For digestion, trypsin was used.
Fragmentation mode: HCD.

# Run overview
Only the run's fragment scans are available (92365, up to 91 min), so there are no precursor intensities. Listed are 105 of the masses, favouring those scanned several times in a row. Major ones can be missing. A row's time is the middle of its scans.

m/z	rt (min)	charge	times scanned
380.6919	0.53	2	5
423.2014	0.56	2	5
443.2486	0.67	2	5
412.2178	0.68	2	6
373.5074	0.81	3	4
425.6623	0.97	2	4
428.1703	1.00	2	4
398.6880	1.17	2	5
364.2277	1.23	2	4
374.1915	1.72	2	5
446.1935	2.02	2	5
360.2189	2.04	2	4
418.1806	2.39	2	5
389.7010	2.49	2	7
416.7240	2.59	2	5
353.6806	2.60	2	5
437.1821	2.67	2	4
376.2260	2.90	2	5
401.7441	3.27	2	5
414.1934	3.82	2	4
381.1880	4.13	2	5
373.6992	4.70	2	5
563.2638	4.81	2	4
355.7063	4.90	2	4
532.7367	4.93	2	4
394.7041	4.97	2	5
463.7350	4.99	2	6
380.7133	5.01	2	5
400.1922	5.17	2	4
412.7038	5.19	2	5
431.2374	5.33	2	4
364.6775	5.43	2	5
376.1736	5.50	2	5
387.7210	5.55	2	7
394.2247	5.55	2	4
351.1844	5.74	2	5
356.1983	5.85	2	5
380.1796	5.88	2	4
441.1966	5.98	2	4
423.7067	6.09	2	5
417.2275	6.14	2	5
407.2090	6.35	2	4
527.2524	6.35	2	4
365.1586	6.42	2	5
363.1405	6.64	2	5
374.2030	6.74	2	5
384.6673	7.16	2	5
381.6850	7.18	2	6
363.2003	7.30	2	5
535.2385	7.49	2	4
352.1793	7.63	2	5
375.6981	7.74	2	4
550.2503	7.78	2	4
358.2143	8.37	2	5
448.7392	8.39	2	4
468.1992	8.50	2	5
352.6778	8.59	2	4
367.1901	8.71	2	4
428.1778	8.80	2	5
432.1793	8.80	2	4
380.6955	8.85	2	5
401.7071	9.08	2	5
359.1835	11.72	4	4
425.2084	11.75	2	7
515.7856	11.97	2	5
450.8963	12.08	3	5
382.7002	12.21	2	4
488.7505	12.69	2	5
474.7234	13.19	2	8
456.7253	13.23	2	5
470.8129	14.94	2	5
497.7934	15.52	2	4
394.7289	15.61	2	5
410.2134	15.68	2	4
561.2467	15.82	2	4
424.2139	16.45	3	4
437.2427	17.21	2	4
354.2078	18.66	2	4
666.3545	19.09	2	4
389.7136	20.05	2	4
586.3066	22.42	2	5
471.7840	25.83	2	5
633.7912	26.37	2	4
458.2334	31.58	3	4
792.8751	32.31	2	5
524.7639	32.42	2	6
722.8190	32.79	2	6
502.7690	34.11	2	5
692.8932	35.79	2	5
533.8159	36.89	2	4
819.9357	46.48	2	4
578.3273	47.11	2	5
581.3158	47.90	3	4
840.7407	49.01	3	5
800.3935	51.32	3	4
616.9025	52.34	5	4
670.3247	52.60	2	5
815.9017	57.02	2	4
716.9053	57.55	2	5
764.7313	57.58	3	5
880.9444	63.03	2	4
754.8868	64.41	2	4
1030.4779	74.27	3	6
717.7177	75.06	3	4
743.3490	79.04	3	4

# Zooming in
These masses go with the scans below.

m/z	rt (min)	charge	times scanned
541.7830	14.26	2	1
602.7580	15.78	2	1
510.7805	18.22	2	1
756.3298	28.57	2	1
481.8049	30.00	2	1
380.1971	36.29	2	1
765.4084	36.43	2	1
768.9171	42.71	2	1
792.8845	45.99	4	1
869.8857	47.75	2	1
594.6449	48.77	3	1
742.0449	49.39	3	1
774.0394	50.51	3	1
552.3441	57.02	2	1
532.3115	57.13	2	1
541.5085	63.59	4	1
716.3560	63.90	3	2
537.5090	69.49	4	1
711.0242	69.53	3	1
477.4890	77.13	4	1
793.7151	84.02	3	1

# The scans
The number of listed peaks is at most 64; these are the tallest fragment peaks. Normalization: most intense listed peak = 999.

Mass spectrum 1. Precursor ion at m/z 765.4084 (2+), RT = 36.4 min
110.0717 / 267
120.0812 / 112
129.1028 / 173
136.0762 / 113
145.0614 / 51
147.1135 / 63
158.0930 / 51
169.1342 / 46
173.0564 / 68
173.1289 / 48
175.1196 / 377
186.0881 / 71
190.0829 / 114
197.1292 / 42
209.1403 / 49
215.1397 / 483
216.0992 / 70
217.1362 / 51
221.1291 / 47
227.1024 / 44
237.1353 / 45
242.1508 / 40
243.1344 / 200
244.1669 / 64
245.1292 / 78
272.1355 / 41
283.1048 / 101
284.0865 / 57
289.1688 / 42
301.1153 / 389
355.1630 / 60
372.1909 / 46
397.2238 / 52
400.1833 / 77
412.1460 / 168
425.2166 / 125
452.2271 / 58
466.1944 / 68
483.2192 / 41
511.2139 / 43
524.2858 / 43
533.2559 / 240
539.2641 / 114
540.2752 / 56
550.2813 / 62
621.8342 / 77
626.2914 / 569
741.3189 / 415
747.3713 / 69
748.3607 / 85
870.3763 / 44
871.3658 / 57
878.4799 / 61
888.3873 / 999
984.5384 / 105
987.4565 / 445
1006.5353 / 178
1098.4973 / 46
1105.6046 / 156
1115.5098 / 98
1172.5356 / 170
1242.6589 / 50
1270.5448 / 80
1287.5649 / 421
Shortlist:
1. SSIHVQLEQYGLR	moderate, 80%
2. something else	very low, 20%
Identified fragments: 175.12: y1 +R; 878.48: y7; 1006.54: y8 +Q; 1105.60: y9 +V; 1242.66: y10 +H; 621.83: y10++; 425.22: b4; 524.29: b5 +V; 158.09: y1-NH3; 748.36: y6-NH3; 397.22: a4; 110.07: immonium H; 136.08: immonium Y

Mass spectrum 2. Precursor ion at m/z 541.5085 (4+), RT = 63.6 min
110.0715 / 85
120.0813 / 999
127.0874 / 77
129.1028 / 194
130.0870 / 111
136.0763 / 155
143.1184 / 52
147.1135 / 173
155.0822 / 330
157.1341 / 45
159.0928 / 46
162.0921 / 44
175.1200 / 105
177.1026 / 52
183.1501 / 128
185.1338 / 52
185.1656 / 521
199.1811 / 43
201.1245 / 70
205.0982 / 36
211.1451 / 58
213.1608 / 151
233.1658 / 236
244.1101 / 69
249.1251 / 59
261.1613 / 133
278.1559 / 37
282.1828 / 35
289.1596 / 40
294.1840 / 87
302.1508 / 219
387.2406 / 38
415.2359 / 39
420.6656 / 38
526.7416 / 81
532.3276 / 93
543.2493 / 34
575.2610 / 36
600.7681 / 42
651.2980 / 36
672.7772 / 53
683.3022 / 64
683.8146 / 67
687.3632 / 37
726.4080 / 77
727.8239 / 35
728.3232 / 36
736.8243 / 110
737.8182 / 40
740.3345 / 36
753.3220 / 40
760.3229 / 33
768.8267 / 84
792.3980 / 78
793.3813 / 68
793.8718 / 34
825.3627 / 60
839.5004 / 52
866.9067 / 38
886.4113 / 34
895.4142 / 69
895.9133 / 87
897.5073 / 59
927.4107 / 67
Shortlist:
1. VLPGFLGGSADLASSNM[Oxidation]TLMK with a calcium ion in place of two protons (+37.947 Da) (unlocalised)	very low, 35%
2. something else	moderate, 65%
Identified fragments: 147.11: y1 +K; 278.16: y2 +M; 927.41: y8; 768.83: y15++; 825.36: y16++ +L; 213.16: b2 +VL; 129.10: y1-H2O; 130.09: y1-NH3; 736.82: y15-CH4SO++; 185.17: a2; 302.15: int PGF; 415.24: int LPGF; 120.08: immonium F

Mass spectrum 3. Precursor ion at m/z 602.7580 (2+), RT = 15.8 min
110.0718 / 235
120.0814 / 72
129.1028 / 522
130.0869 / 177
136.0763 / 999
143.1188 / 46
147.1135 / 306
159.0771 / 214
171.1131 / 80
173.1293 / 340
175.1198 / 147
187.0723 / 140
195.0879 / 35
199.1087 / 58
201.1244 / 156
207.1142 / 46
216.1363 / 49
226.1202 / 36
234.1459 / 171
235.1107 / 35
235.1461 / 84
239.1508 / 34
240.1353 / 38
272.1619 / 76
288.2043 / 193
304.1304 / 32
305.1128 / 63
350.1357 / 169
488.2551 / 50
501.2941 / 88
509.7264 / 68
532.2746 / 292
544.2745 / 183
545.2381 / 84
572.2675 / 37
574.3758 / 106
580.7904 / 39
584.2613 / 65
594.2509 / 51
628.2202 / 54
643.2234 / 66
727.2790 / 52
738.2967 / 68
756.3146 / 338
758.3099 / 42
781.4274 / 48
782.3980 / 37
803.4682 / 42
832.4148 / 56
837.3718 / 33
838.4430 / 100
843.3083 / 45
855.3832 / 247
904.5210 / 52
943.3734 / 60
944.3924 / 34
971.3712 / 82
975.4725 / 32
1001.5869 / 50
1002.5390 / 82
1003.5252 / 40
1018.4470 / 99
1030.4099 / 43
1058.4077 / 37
Shortlist:
1. DAYVGDEAQSK and a sodium ion in place of a proton (+21.982 Da), position not fixed by the fragments	high, 90%
Identified fragments: 147.11: y1 +K; 234.15: y2 +S; 756.31: y7; 855.38: y8 +V; 1018.45: y9 +Y; 509.73: y9++; 545.24: y10++ +A; 187.07: b2 +DA; 350.14: b3 +Y; 843.31: b8; 971.37: b9 +Q; 1058.41: b10 +S; 129.10: y1-H2O; 130.09: y1-NH3; 216.14: y2-H2O; 544.27: y5-H2O; 738.30: y7-H2O; 837.37: y8-H2O; 159.08: a2; 943.37: a9; 1030.41: a10; 594.25: precursor-NH3++; 136.08: immonium Y

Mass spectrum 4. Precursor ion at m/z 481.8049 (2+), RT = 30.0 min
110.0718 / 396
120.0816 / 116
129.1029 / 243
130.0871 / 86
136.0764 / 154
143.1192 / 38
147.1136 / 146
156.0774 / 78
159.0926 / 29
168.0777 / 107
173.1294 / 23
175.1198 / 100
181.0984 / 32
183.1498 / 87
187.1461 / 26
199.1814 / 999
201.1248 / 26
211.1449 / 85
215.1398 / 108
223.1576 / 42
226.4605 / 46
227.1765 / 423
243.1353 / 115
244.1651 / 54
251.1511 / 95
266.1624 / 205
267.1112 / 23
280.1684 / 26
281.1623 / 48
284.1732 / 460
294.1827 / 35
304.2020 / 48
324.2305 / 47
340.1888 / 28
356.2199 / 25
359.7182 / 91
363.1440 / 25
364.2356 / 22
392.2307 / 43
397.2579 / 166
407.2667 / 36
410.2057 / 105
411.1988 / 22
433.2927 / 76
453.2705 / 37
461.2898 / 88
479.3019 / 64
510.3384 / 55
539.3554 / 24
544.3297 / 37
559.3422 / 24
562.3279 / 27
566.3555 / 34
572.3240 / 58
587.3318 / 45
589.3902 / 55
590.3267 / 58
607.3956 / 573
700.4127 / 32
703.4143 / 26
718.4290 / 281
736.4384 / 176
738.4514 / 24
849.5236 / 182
Shortlist:
1. ILEPLLHK	very high, 99%
Identified fragments: 147.11: y1 +K; 284.17: y2 +H; 397.26: y3 +L; 510.34: y4 +L; 607.40: y5 +P; 304.20: y5++; 736.44: y6 +E; 849.52: y7 +L; 227.18: b2 +IL; 356.22: b3 +E; 453.27: b4 +P; 566.36: b5 +L; 129.10: y1-H2O; 130.09: y1-NH3; 266.16: y2-H2O; 718.43: y6-H2O; 359.72: y6-H2O++; 199.18: a2; 183.15: int PL-CO; 211.14: int PL; 215.14: int LE-CO; 223.16: int LH-CO; 243.14: int LE; 251.15: int LH; 324.23: int PLL; 340.19: int LEP; 364.24: int LLH; 461.29: int PLLH; 110.07: immonium H

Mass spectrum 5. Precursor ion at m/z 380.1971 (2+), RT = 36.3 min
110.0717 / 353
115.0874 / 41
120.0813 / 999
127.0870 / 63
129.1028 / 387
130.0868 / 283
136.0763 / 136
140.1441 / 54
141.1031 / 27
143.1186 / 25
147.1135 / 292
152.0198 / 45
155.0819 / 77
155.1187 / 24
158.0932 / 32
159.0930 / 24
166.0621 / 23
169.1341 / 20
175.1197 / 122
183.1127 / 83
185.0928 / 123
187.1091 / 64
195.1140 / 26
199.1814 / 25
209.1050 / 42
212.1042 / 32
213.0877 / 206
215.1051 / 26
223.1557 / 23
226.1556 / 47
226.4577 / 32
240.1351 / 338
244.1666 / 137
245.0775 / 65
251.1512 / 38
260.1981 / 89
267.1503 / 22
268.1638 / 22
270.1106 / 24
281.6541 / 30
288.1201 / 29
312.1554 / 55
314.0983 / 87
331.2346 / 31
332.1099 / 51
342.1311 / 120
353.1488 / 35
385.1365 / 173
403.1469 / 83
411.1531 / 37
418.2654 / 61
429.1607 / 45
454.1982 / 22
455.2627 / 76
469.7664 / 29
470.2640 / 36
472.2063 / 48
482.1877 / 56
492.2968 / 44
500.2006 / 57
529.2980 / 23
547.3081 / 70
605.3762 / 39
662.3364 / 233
Shortlist:
1. PDESAIK	very high, 99%
Identified fragments: 147.11: y1 +K; 260.20: y2 +I; 331.23: y3 +A; 418.27: y4 +S; 547.31: y5 +E; 662.34: y6 +D; 213.09: b2 +PD; 342.13: b3 +E; 429.16: b4 +S; 500.20: b5 +A; 129.10: y1-H2O; 130.09: y1-NH3; 529.30: y5-H2O; 411.15: b4-H2O; 482.19: b5-H2O; 185.09: a2; 472.21: a5; 270.11: int ESA-H2O; 288.12: int ESA; 314.10: int DES-H2O; 332.11: int DES; 403.15: int DESA

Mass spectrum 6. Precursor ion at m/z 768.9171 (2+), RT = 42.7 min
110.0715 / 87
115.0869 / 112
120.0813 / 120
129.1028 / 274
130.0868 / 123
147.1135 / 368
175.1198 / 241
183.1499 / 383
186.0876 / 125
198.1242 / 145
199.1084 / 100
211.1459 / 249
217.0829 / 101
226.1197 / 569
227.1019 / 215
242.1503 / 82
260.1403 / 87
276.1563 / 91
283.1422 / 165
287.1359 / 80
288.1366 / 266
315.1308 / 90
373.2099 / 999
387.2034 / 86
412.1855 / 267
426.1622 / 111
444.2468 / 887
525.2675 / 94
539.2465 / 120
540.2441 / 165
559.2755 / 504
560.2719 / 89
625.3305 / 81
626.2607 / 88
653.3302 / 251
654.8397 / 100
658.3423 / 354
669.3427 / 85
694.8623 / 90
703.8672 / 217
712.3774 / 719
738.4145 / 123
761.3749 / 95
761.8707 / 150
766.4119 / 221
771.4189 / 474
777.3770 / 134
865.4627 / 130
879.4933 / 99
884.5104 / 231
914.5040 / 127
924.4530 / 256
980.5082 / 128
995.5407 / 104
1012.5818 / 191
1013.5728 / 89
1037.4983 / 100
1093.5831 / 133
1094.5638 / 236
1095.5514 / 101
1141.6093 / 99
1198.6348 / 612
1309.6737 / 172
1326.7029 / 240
Shortlist:
1. LPQGEQLLVDAPEK	very high, 99%
Identified fragments: 147.11: y1 +K; 276.16: y2 +E; 373.21: y3 +P; 444.25: y4 +A; 559.28: y5 +D; 658.34: y6 +V; 771.42: y7 +L; 884.51: y8 +L; 1012.58: y9 +Q; 1141.61: y10 +E; 1198.63: y11 +G; 1326.70: y12 +Q; 712.38: y13++ +P; 211.15: b2 +LP; 525.27: b5 +QGE; 653.33: b6 +Q; 766.41: b7 +L; 879.49: b8 +L; 1093.58: b10 +VD; 129.10: y1-H2O; 130.09: y1-NH3; 995.54: y9-NH3; 1309.67: y12-NH3; 654.84: y12-H2O++; 703.87: y13-NH3++; 183.15: a2; 625.33: a6; 738.41: a7; 186.09: int QG; 198.12: int PQ-CO; 199.11: int PE-CO; 226.12: int PQ; 227.10: int PE; 242.15: int QL; 283.14: int PQG; 315.13: int QGE; 412.19: int PQGE; 540.24: int PQGEQ

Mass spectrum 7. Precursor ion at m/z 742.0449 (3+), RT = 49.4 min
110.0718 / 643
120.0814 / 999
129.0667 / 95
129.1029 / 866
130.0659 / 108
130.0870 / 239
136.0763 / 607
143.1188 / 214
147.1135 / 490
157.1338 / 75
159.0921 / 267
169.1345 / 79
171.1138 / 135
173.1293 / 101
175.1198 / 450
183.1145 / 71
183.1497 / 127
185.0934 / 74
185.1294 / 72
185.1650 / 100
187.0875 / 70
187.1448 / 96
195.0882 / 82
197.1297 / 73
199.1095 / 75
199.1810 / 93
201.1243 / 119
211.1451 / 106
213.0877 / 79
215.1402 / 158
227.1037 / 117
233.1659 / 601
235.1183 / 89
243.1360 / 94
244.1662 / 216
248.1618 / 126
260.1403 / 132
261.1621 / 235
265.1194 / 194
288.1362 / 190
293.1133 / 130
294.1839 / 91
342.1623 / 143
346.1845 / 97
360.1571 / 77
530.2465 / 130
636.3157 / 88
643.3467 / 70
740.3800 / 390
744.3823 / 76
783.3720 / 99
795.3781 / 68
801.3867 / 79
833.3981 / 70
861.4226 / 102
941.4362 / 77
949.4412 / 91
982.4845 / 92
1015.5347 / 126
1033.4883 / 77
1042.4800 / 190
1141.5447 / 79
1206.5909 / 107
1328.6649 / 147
Shortlist:
1. FIIEAANHPTDPEADEILTK	high, 90%
Identified fragments: 147.11: y1 +K; 248.16: y2 +T; 1015.53: y9; 1328.66: y12 +PTD; 861.42: y16++; 982.48: y18++ +IE; 261.16: b2 +FI; 129.10: y1-H2O; 130.09: y1-NH3; 233.17: a2; 110.07: immonium H; 120.08: immonium F

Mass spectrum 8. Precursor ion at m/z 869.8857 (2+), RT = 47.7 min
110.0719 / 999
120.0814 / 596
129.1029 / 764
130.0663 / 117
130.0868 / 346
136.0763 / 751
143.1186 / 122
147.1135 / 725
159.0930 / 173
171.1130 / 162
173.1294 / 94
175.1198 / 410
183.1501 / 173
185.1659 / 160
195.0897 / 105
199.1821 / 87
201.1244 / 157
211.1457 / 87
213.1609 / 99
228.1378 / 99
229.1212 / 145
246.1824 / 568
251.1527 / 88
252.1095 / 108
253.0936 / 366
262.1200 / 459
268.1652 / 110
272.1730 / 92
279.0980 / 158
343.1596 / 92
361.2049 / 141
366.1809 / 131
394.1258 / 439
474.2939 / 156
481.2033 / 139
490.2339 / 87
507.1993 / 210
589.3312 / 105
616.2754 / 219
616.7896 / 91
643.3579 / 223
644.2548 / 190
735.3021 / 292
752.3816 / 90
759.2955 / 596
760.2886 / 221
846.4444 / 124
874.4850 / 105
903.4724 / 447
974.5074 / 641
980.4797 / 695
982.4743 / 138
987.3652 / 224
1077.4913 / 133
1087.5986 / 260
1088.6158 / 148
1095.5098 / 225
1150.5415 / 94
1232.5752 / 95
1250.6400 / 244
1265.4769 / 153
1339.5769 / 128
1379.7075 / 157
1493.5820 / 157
Shortlist:
1. YDDLHDPMYDLDVK	high, 90%
2. HDDLYDPMYDLDVK	very low, 5%
The fragments do not clearly separate these candidates.
Identified fragments (top candidate): 147.11: y1 +K; 246.18: y2 +V; 361.20: y3 +D; 474.29: y4 +L; 752.38: y6 +YD; 980.48: y8 +PM; 1095.51: y9 +D; 1232.58: y10 +H; 616.79: y10++; 279.10: b2 +YD; 394.13: b3 +D; 507.20: b4 +L; 644.25: b5 +H; 759.30: b6 +D; 1265.48: b10; 1493.58: b12 +LD; 129.10: y1-H2O; 130.09: y1-NH3; 1077.49: y9-H2O; 616.28: a5; 201.12: int DL-CO; 229.12: int DL; 251.15: int LH; 253.09: int HD; 366.18: int DLH; 481.20: int DDLH; 735.30: int PMYDLD; 110.07: immonium H; 136.08: immonium Y

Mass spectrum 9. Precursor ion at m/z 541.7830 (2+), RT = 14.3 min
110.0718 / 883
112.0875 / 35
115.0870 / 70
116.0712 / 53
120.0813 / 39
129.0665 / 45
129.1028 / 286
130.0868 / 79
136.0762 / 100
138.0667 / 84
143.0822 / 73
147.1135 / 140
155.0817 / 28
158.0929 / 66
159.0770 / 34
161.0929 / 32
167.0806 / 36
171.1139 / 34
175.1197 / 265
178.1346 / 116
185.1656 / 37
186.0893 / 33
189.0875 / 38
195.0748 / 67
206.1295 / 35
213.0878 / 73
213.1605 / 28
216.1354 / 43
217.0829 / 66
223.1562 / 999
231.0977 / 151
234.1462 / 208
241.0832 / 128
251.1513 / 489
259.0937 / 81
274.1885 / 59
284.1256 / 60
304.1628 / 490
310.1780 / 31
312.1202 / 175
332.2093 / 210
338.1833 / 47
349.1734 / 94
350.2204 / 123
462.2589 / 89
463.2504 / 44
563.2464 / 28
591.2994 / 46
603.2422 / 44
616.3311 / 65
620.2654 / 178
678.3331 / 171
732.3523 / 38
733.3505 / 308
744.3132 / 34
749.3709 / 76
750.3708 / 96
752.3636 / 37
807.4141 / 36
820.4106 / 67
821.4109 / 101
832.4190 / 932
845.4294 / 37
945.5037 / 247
Shortlist:
1. HIVIGSGDER	very high, 99%
Identified fragments: 175.12: y1 +R; 304.16: y2 +E; 563.25: y5 +SGD; 620.27: y6 +G; 733.35: y7 +I; 832.42: y8 +V; 945.50: y9 +I; 251.15: b2 +HI; 350.22: b3 +V; 158.09: y1-NH3; 603.24: y6-NH3; 332.21: b3-H2O; 223.16: a2; 171.11: int IG; 185.17: int IV-CO; 213.16: int IV; 110.07: immonium H; 112.09: immonium R-NH3

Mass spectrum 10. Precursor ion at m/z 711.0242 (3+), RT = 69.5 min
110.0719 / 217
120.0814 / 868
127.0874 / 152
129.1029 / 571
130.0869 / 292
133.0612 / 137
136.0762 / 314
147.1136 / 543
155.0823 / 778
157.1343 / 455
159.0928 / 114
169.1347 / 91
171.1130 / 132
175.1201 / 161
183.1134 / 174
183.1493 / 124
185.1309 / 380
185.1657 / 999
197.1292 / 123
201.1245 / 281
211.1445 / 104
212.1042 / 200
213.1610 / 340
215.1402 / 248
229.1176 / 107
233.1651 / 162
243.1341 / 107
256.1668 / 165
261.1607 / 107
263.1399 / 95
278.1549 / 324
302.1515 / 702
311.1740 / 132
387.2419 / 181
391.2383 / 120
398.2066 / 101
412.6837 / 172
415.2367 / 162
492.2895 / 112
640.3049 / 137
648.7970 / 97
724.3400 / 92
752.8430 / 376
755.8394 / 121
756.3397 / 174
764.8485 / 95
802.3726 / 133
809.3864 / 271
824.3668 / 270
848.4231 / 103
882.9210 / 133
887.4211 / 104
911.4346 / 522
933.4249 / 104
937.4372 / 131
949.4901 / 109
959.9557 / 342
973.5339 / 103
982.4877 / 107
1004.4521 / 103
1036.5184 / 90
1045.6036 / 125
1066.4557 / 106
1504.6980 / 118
Shortlist:
1. VLPGFLGGSADLASSNMTLMK and a sodium ion in place of a proton (+21.982 Da), position not fixed by the fragments	high, 90%
Identified fragments: 147.11: y1 +K; 278.15: y2 +M; 391.24: y3 +L; 492.29: y4 +T; 911.43: y8; 982.49: y9 +A; 724.34: y14++; 1504.70: y15 +G; 752.84: y15++; 809.39: y16++ +L; 882.92: y17++ +F; 959.96: y19++ +PG; 640.30: y19+++; 213.16: b2 +VL; 1036.52: b11; 129.10: y1-H2O; 130.09: y1-NH3; 185.17: a2; 302.15: int PGF; 415.24: int LPGF; 120.08: immonium F

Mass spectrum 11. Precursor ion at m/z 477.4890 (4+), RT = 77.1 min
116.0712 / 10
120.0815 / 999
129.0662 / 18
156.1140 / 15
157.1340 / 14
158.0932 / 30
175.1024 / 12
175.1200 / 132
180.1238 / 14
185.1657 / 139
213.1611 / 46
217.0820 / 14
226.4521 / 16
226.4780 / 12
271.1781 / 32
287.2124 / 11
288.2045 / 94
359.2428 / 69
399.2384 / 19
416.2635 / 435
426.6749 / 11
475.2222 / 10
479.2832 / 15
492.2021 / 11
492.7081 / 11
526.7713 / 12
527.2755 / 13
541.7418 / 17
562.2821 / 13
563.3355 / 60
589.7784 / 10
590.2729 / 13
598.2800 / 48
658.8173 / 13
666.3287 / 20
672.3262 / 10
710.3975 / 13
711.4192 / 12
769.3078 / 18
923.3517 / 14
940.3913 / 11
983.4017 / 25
Shortlist: no reliable match

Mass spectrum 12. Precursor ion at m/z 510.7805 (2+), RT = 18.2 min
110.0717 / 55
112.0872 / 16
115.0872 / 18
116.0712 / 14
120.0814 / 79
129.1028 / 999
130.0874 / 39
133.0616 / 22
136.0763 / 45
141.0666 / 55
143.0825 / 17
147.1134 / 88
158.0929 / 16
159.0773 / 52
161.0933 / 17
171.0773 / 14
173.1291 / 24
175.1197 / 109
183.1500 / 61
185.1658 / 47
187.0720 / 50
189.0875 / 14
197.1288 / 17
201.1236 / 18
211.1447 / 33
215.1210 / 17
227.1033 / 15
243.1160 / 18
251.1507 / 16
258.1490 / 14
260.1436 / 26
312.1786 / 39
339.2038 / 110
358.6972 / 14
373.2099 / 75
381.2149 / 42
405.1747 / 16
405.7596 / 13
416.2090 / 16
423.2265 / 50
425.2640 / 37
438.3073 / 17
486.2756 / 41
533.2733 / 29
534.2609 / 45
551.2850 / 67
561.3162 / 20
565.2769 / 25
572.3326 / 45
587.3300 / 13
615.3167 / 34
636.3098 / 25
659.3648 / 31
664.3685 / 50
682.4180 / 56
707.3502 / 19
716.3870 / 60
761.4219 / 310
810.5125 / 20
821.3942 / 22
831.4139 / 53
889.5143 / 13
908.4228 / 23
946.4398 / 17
Shortlist:
1. MKPIQFEK	very high, 99%
Identified fragments: 147.11: y1 +K; 423.23: y3 +FE; 551.29: y4 +Q; 664.37: y5 +I; 761.42: y6 +P; 381.21: y6++; 889.51: y7 +K; 260.14: b2 +MK; 373.21: b6++; 129.10: y1-H2O; 130.09: y1-NH3; 258.15: y2-H2O; 533.27: y4-H2O; 534.26: y4-NH3; 243.12: b2-NH3; 339.20: int PIQ; 486.28: int PIQF; 615.32: int PIQFE; 120.08: immonium F
Probably mixed in: ADDGSFLHR [z=2] - 175.12: y1; 187.07: b2; 312.18: y2; 425.26: y3; 572.33: y4; 659.36: y5; 716.39: y6; 831.41: y7; 946.44: y8

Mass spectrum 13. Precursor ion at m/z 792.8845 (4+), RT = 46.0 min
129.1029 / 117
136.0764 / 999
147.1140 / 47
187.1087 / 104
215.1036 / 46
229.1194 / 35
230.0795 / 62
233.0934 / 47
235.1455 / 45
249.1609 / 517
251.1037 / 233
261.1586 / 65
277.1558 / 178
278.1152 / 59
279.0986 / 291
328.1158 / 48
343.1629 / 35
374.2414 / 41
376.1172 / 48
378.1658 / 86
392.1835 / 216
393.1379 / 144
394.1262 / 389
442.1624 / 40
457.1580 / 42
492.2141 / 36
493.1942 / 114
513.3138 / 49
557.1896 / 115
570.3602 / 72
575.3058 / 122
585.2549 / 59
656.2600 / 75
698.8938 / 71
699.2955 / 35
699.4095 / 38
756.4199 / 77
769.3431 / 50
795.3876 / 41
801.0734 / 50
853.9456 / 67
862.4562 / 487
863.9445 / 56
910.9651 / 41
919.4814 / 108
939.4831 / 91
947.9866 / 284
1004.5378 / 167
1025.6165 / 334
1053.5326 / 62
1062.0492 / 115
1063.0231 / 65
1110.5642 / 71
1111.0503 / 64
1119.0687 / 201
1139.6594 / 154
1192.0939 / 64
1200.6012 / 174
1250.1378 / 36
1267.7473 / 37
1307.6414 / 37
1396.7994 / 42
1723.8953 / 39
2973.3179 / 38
Shortlist:
1. IYDYDVYNDLGNPDDEKNPTTRPVLGGK	very high, 99%
Identified fragments: 147.11: y1 +K; 261.16: y3 +GG; 374.24: y4 +L; 570.36: y6 +PV; 1025.62: y10; 513.31: y10++; 1139.66: y11 +N; 1267.75: y12 +K; 1396.80: y13 +E; 698.89: y13++; 756.42: y14++ +D; 1723.90: y16 +PD; 862.46: y16++; 575.31: y16+++; 919.48: y17++ +N; 947.99: y18++ +G; 1004.54: y19++ +L; 1062.05: y20++ +D; 1119.07: y21++ +N; 1200.60: y22++ +Y; 1250.14: y23++ +V; 1307.64: y24++ +D; 277.16: b2 +IY; 392.18: b3 +D; 769.34: b6 +YDV; 129.10: y1-H2O; 187.11: y2-NH3; 853.95: y16-NH3++; 910.97: y17-NH3++; 939.48: y18-NH3++; 1053.53: y20-NH3++; 1110.56: y21-NH3++; 1192.09: y22-NH3++; 249.16: a2; 215.10: int DV; 229.12: int DL; 230.08: int ND; 251.10: int YD-CO; 278.12: int YN; 279.10: int YD; 328.12: int PDD; 343.16: int NDL; 378.17: int YDV; 394.13: int DYD; 442.16: int YDY; 457.16: int PDDE; 492.21: int DVYN; 493.19: int DYDV; 557.19: int YDYD; 585.25: int PDDEK; 699.30: int PDDEKN; 136.08: immonium Y

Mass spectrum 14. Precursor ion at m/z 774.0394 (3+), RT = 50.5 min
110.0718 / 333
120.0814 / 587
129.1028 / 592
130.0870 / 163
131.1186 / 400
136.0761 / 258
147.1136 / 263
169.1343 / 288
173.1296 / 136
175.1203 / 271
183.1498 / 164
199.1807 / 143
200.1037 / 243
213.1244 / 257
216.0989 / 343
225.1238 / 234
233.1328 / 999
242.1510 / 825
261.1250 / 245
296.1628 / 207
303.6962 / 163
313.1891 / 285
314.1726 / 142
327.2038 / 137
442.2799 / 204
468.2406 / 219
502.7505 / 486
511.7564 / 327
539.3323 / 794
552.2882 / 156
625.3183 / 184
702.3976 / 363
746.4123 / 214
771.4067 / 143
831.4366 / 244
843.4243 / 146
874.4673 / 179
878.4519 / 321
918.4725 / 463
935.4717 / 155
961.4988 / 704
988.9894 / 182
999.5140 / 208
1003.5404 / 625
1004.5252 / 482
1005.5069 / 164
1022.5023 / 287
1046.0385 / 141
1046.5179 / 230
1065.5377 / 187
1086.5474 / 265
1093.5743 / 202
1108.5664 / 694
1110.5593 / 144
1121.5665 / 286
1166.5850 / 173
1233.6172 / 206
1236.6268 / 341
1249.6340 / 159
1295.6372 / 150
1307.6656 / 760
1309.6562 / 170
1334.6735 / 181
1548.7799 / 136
Shortlist: unassigned

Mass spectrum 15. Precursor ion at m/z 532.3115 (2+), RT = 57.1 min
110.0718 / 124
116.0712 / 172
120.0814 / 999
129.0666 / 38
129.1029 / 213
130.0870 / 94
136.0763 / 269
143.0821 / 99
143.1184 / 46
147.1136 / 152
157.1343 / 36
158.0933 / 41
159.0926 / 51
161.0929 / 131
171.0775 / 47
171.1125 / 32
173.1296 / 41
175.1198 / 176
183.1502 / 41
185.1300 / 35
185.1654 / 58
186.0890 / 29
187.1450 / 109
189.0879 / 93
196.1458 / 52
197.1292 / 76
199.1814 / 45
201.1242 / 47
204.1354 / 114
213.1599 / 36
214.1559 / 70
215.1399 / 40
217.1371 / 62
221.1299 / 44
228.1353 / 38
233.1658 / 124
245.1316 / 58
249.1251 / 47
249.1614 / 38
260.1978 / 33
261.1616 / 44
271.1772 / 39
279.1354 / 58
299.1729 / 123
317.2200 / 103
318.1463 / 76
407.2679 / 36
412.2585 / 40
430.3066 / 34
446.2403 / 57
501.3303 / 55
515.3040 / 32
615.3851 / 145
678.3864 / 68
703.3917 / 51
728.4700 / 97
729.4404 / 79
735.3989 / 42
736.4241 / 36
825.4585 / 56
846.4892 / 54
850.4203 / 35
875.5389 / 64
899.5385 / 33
Shortlist:
1. STFINALLGK	very high, 99%
Identified fragments: 147.11: y1 +K; 204.14: y2 +G; 317.22: y3 +L; 430.31: y4 +L; 615.39: y6 +NA; 728.47: y7 +I; 875.54: y8 +F; 189.09: b2 +ST; 129.10: y1-H2O; 130.09: y1-NH3; 171.08: b2-H2O; 318.15: b3-H2O; 161.09: a2; 143.12: int LG-CO; 157.13: int AL-CO; 158.09: int NA-CO; 171.11: int LG; 185.13: int AL; 186.09: int NA; 221.13: int TF-CO; 228.14: int IN; 233.17: int FI-CO; 249.13: int TF; 261.16: int FI; 299.17: int INA; 412.26: int INAL; 446.24: int FINA; 120.08: immonium F

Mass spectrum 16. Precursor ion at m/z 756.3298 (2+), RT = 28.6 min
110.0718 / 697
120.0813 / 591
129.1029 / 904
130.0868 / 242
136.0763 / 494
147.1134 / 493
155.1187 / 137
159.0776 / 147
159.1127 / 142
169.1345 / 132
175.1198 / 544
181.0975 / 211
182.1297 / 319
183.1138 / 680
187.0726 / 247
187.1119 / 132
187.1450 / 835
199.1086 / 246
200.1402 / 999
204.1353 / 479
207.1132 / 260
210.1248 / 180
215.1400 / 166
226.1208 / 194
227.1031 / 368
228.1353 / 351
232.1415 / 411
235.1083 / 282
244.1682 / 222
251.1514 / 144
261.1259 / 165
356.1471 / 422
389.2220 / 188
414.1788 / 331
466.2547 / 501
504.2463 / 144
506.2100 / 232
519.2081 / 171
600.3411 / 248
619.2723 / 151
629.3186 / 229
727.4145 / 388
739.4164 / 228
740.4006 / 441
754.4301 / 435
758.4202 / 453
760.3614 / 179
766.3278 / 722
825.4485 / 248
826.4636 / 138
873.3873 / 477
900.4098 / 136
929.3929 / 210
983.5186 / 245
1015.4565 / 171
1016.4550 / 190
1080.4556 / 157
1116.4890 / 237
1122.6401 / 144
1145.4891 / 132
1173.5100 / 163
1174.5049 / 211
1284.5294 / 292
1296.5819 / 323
Shortlist:
1. QVPEEYPYKDDE	high, 90%
Identified fragments: 506.21: y4; 766.33: y6 +PY; 929.39: y7 +Y; 1284.53: y10 +PEE; 228.14: b2 +QV; 210.12: b2-H2O; 200.14: a2; 136.08: immonium Y

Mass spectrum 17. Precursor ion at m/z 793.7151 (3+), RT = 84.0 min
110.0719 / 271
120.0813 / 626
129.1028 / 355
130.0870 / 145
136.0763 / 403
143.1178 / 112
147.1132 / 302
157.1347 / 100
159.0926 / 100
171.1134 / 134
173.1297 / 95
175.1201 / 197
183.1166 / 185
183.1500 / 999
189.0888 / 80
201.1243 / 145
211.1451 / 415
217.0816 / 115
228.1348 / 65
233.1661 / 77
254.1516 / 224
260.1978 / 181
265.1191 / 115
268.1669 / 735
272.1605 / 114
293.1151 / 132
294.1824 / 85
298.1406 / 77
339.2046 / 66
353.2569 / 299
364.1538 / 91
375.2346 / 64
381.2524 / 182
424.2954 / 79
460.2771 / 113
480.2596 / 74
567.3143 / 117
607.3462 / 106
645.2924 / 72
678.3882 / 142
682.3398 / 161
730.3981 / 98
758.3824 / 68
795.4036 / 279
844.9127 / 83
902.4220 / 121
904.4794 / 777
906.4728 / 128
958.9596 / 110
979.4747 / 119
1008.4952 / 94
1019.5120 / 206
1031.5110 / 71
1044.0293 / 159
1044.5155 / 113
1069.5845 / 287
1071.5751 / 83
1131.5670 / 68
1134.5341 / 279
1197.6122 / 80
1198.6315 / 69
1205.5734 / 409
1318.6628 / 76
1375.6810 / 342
Shortlist:
1. YEAVIDAYLDGLEASGLSDLSR with a sodium ion in place of a proton (+21.982 Da) (unlocalised)	very low, 30%
2. something else	moderate, 70%
Identified fragments: 175.12: y1 +R; 375.23: y3 +LS; 844.91: y16++; 902.42: y17++ +D; 958.96: y18++ +I; 1008.50: y19++ +V; 1044.03: y20++ +A; 293.12: b2 +YE; 364.15: b3 +A; 265.12: a2; 136.08: immonium Y

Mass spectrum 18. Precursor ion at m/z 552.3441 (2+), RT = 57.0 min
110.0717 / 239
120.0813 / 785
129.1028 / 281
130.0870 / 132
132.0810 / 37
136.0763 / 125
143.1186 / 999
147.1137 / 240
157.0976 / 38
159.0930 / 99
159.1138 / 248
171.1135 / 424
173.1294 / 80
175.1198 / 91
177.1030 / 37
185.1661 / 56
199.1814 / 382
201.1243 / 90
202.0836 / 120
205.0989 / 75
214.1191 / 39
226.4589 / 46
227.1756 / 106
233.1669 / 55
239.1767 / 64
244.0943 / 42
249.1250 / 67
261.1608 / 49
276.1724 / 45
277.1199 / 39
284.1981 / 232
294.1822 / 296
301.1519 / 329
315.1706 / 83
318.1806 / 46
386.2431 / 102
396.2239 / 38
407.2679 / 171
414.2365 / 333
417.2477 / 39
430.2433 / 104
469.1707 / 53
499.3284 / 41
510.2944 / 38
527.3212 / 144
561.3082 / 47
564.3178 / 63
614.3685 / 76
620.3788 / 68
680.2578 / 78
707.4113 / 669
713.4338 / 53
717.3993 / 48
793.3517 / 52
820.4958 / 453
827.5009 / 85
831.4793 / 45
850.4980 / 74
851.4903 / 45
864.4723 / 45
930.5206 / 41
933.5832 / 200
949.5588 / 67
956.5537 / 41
Shortlist:
1. GIIISNVIFK	high, 95%
2. GILISNVIFK	very low, 5%
Leucine and isoleucine cannot be told apart here.
Identified fragments (top candidate): 147.11: y1 +K; 294.18: y2 +F; 407.27: y3 +I; 620.38: y5 +NV; 707.41: y6 +S; 820.50: y7 +I; 933.58: y8 +I; 171.11: b2 +GI; 284.20: b3 +I; 129.10: y1-H2O; 130.09: y1-NH3; 276.17: y2-H2O; 143.12: a2; 173.13: int IS-CO; 199.18: int II-CO; 201.12: int IS; 202.08: int SN; 214.12: int NV; 227.18: int II; 233.17: int IF-CO; 261.16: int IF; 301.15: int SNV; 414.24: int ISNV; 120.08: immonium F

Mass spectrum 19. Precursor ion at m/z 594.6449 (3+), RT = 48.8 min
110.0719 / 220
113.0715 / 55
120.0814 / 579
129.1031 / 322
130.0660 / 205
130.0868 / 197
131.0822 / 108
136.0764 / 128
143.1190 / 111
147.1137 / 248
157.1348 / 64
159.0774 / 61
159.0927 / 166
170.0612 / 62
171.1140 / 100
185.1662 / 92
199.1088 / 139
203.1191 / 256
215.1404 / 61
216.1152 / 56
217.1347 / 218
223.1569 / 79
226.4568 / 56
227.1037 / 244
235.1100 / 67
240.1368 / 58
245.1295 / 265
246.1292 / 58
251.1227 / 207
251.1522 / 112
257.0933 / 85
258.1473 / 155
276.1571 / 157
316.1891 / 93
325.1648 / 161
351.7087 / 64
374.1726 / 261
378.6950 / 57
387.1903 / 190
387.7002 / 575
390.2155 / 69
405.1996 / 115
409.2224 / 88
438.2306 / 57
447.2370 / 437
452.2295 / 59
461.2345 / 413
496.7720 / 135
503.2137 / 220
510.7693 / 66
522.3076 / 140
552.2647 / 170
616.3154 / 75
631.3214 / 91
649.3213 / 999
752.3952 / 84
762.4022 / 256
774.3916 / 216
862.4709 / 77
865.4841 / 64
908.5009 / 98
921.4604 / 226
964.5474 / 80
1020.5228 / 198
Shortlist:
1. GTLHIHDFVIPFEEK	very high, 99%
Identified fragments: 147.11: y1 +K; 276.16: y2 +E; 405.20: y3 +E; 552.26: y4 +F; 649.32: y5 +P; 325.16: y5++; 762.40: y6 +I; 159.08: b2 +GT; 409.22: b4 +LH; 522.31: b5 +I; 774.39: b7 +HD; 387.70: b7++; 921.46: b8 +F; 461.23: b8++; 1020.52: b9 +V; 510.77: b9++; 129.10: y1-H2O; 130.09: y1-NH3; 258.15: y2-H2O; 130.07: y2-NH3++; 387.19: y3-H2O; 378.70: b7-H2O++; 452.23: b8-H2O++; 131.08: a2; 215.14: int TL; 217.13: int PF-CO; 223.16: int LH-CO; 245.13: int PF; 251.15: int LH; 374.17: int PFE; 503.21: int PFEE; 110.07: immonium H; 120.08: immonium F

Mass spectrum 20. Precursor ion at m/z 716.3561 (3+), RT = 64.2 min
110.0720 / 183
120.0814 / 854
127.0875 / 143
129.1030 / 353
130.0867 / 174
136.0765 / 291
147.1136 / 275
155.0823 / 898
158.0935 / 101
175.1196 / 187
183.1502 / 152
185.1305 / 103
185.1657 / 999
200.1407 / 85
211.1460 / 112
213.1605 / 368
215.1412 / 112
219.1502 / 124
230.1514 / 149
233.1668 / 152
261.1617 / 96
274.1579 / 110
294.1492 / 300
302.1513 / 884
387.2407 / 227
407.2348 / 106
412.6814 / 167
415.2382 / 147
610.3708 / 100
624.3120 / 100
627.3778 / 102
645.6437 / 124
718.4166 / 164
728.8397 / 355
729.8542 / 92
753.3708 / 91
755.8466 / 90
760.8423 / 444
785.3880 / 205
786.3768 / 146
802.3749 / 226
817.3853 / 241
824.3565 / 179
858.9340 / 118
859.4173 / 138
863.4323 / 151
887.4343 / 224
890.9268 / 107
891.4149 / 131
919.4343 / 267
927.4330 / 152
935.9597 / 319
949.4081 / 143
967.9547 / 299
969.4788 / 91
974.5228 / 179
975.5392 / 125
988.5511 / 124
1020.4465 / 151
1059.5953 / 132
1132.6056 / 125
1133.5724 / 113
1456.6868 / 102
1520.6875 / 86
Relative to scan 10, this peptide measures about 16.00 Da heavier. Shared peaks include that scan's b2 and y1. Shifted by that mass, divided by the ion's charge: that scan's y2 to 294.15, y3 to 407.23, y8 to 927.43, y15 to 1520.69, y15++ to 760.84.
Shortlist:
1. VLPGFLGGSADLASSNMTLM[Oxidation]K plus a sodium ion in place of a proton (+21.982 Da), site not determined	high, 90%
Identified fragments: 147.11: y1 +K; 294.15: y2 +M[Oxidation]; 407.23: y3 +L; 753.37: y6 +NMT; 927.43: y8 +SS; 1520.69: y15; 760.84: y15++; 817.39: y16++ +L; 890.93: y17++ +F; 919.43: y18++ +G; 967.95: y19++ +P; 645.64: y19+++; 213.16: b2 +VL; 129.10: y1-H2O; 130.09: y1-NH3; 230.15: y2-CH4SO; 863.43: y8-CH4SO; 1456.69: y15-CH4SO; 728.84: y15-CH4SO++; 785.39: y16-CH4SO++; 887.43: y18-CH4SO++; 935.96: y19-CH4SO++; 185.17: a2; 302.15: int PGF; 415.24: int LPGF; 120.08: immonium F

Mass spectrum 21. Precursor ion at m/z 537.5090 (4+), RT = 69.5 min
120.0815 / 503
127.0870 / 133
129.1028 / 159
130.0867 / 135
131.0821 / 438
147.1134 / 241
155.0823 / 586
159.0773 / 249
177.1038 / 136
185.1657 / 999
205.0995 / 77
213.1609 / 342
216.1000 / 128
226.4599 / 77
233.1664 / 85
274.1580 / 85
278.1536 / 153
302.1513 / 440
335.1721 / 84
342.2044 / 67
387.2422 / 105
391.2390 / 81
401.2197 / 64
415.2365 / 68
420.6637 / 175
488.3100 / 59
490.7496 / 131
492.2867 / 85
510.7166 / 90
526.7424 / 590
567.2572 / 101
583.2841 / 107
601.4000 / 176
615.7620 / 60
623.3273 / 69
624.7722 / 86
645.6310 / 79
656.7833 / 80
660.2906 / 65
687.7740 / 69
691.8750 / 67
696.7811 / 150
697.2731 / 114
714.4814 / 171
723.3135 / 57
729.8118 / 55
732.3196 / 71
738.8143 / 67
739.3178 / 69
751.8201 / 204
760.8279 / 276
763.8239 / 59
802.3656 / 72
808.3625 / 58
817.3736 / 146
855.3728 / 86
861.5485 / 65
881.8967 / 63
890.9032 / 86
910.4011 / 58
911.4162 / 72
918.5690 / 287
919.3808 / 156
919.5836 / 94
Shortlist: none found

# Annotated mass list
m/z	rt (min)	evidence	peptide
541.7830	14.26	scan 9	HIVIGSGDER
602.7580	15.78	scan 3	DAYVGDEAQSK plus a sodium ion in place of a proton (+21.982 Da), site not determined
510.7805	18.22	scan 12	MKPIQFEK
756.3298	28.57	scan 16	QVPEEYPYKDDE
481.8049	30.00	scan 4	ILEPLLHK
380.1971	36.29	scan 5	PDESAIK
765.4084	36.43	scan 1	SSIHVQLEQYGLR (uncertain)
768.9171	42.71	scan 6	LPQGEQLLVDAPEK
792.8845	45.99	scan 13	IYDYDVYNDLGNPDDEKNPTTRPVLGGK
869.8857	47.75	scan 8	YDDLHDPMYDLDVK
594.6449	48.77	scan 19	GTLHIHDFVIPFEEK
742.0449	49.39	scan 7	FIIEAANHPTDPEADEILTK
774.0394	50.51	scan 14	no label
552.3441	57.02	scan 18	GIIISNVIFK
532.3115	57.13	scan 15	STFINALLGK
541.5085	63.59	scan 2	VLPGFLGGSADLASSNM[Oxidation]TLMK, carrying a calcium ion in place of two protons (+37.947 Da) at an undetermined site (only a guess)
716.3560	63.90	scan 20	VLPGFLGGSADLASSNMTLM[Oxidation]K plus a sodium ion in place of a proton (+21.982 Da), site not determined
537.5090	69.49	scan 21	no label
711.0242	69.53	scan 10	VLPGFLGGSADLASSNMTLMK + a sodium ion in place of a proton (+21.982 Da) (site open)
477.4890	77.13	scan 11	no label
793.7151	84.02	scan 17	YEAVIDAYLDGLEASGLSDLSR with a sodium ion in place of a proton (+21.982 Da) (unlocalised) (only a guess)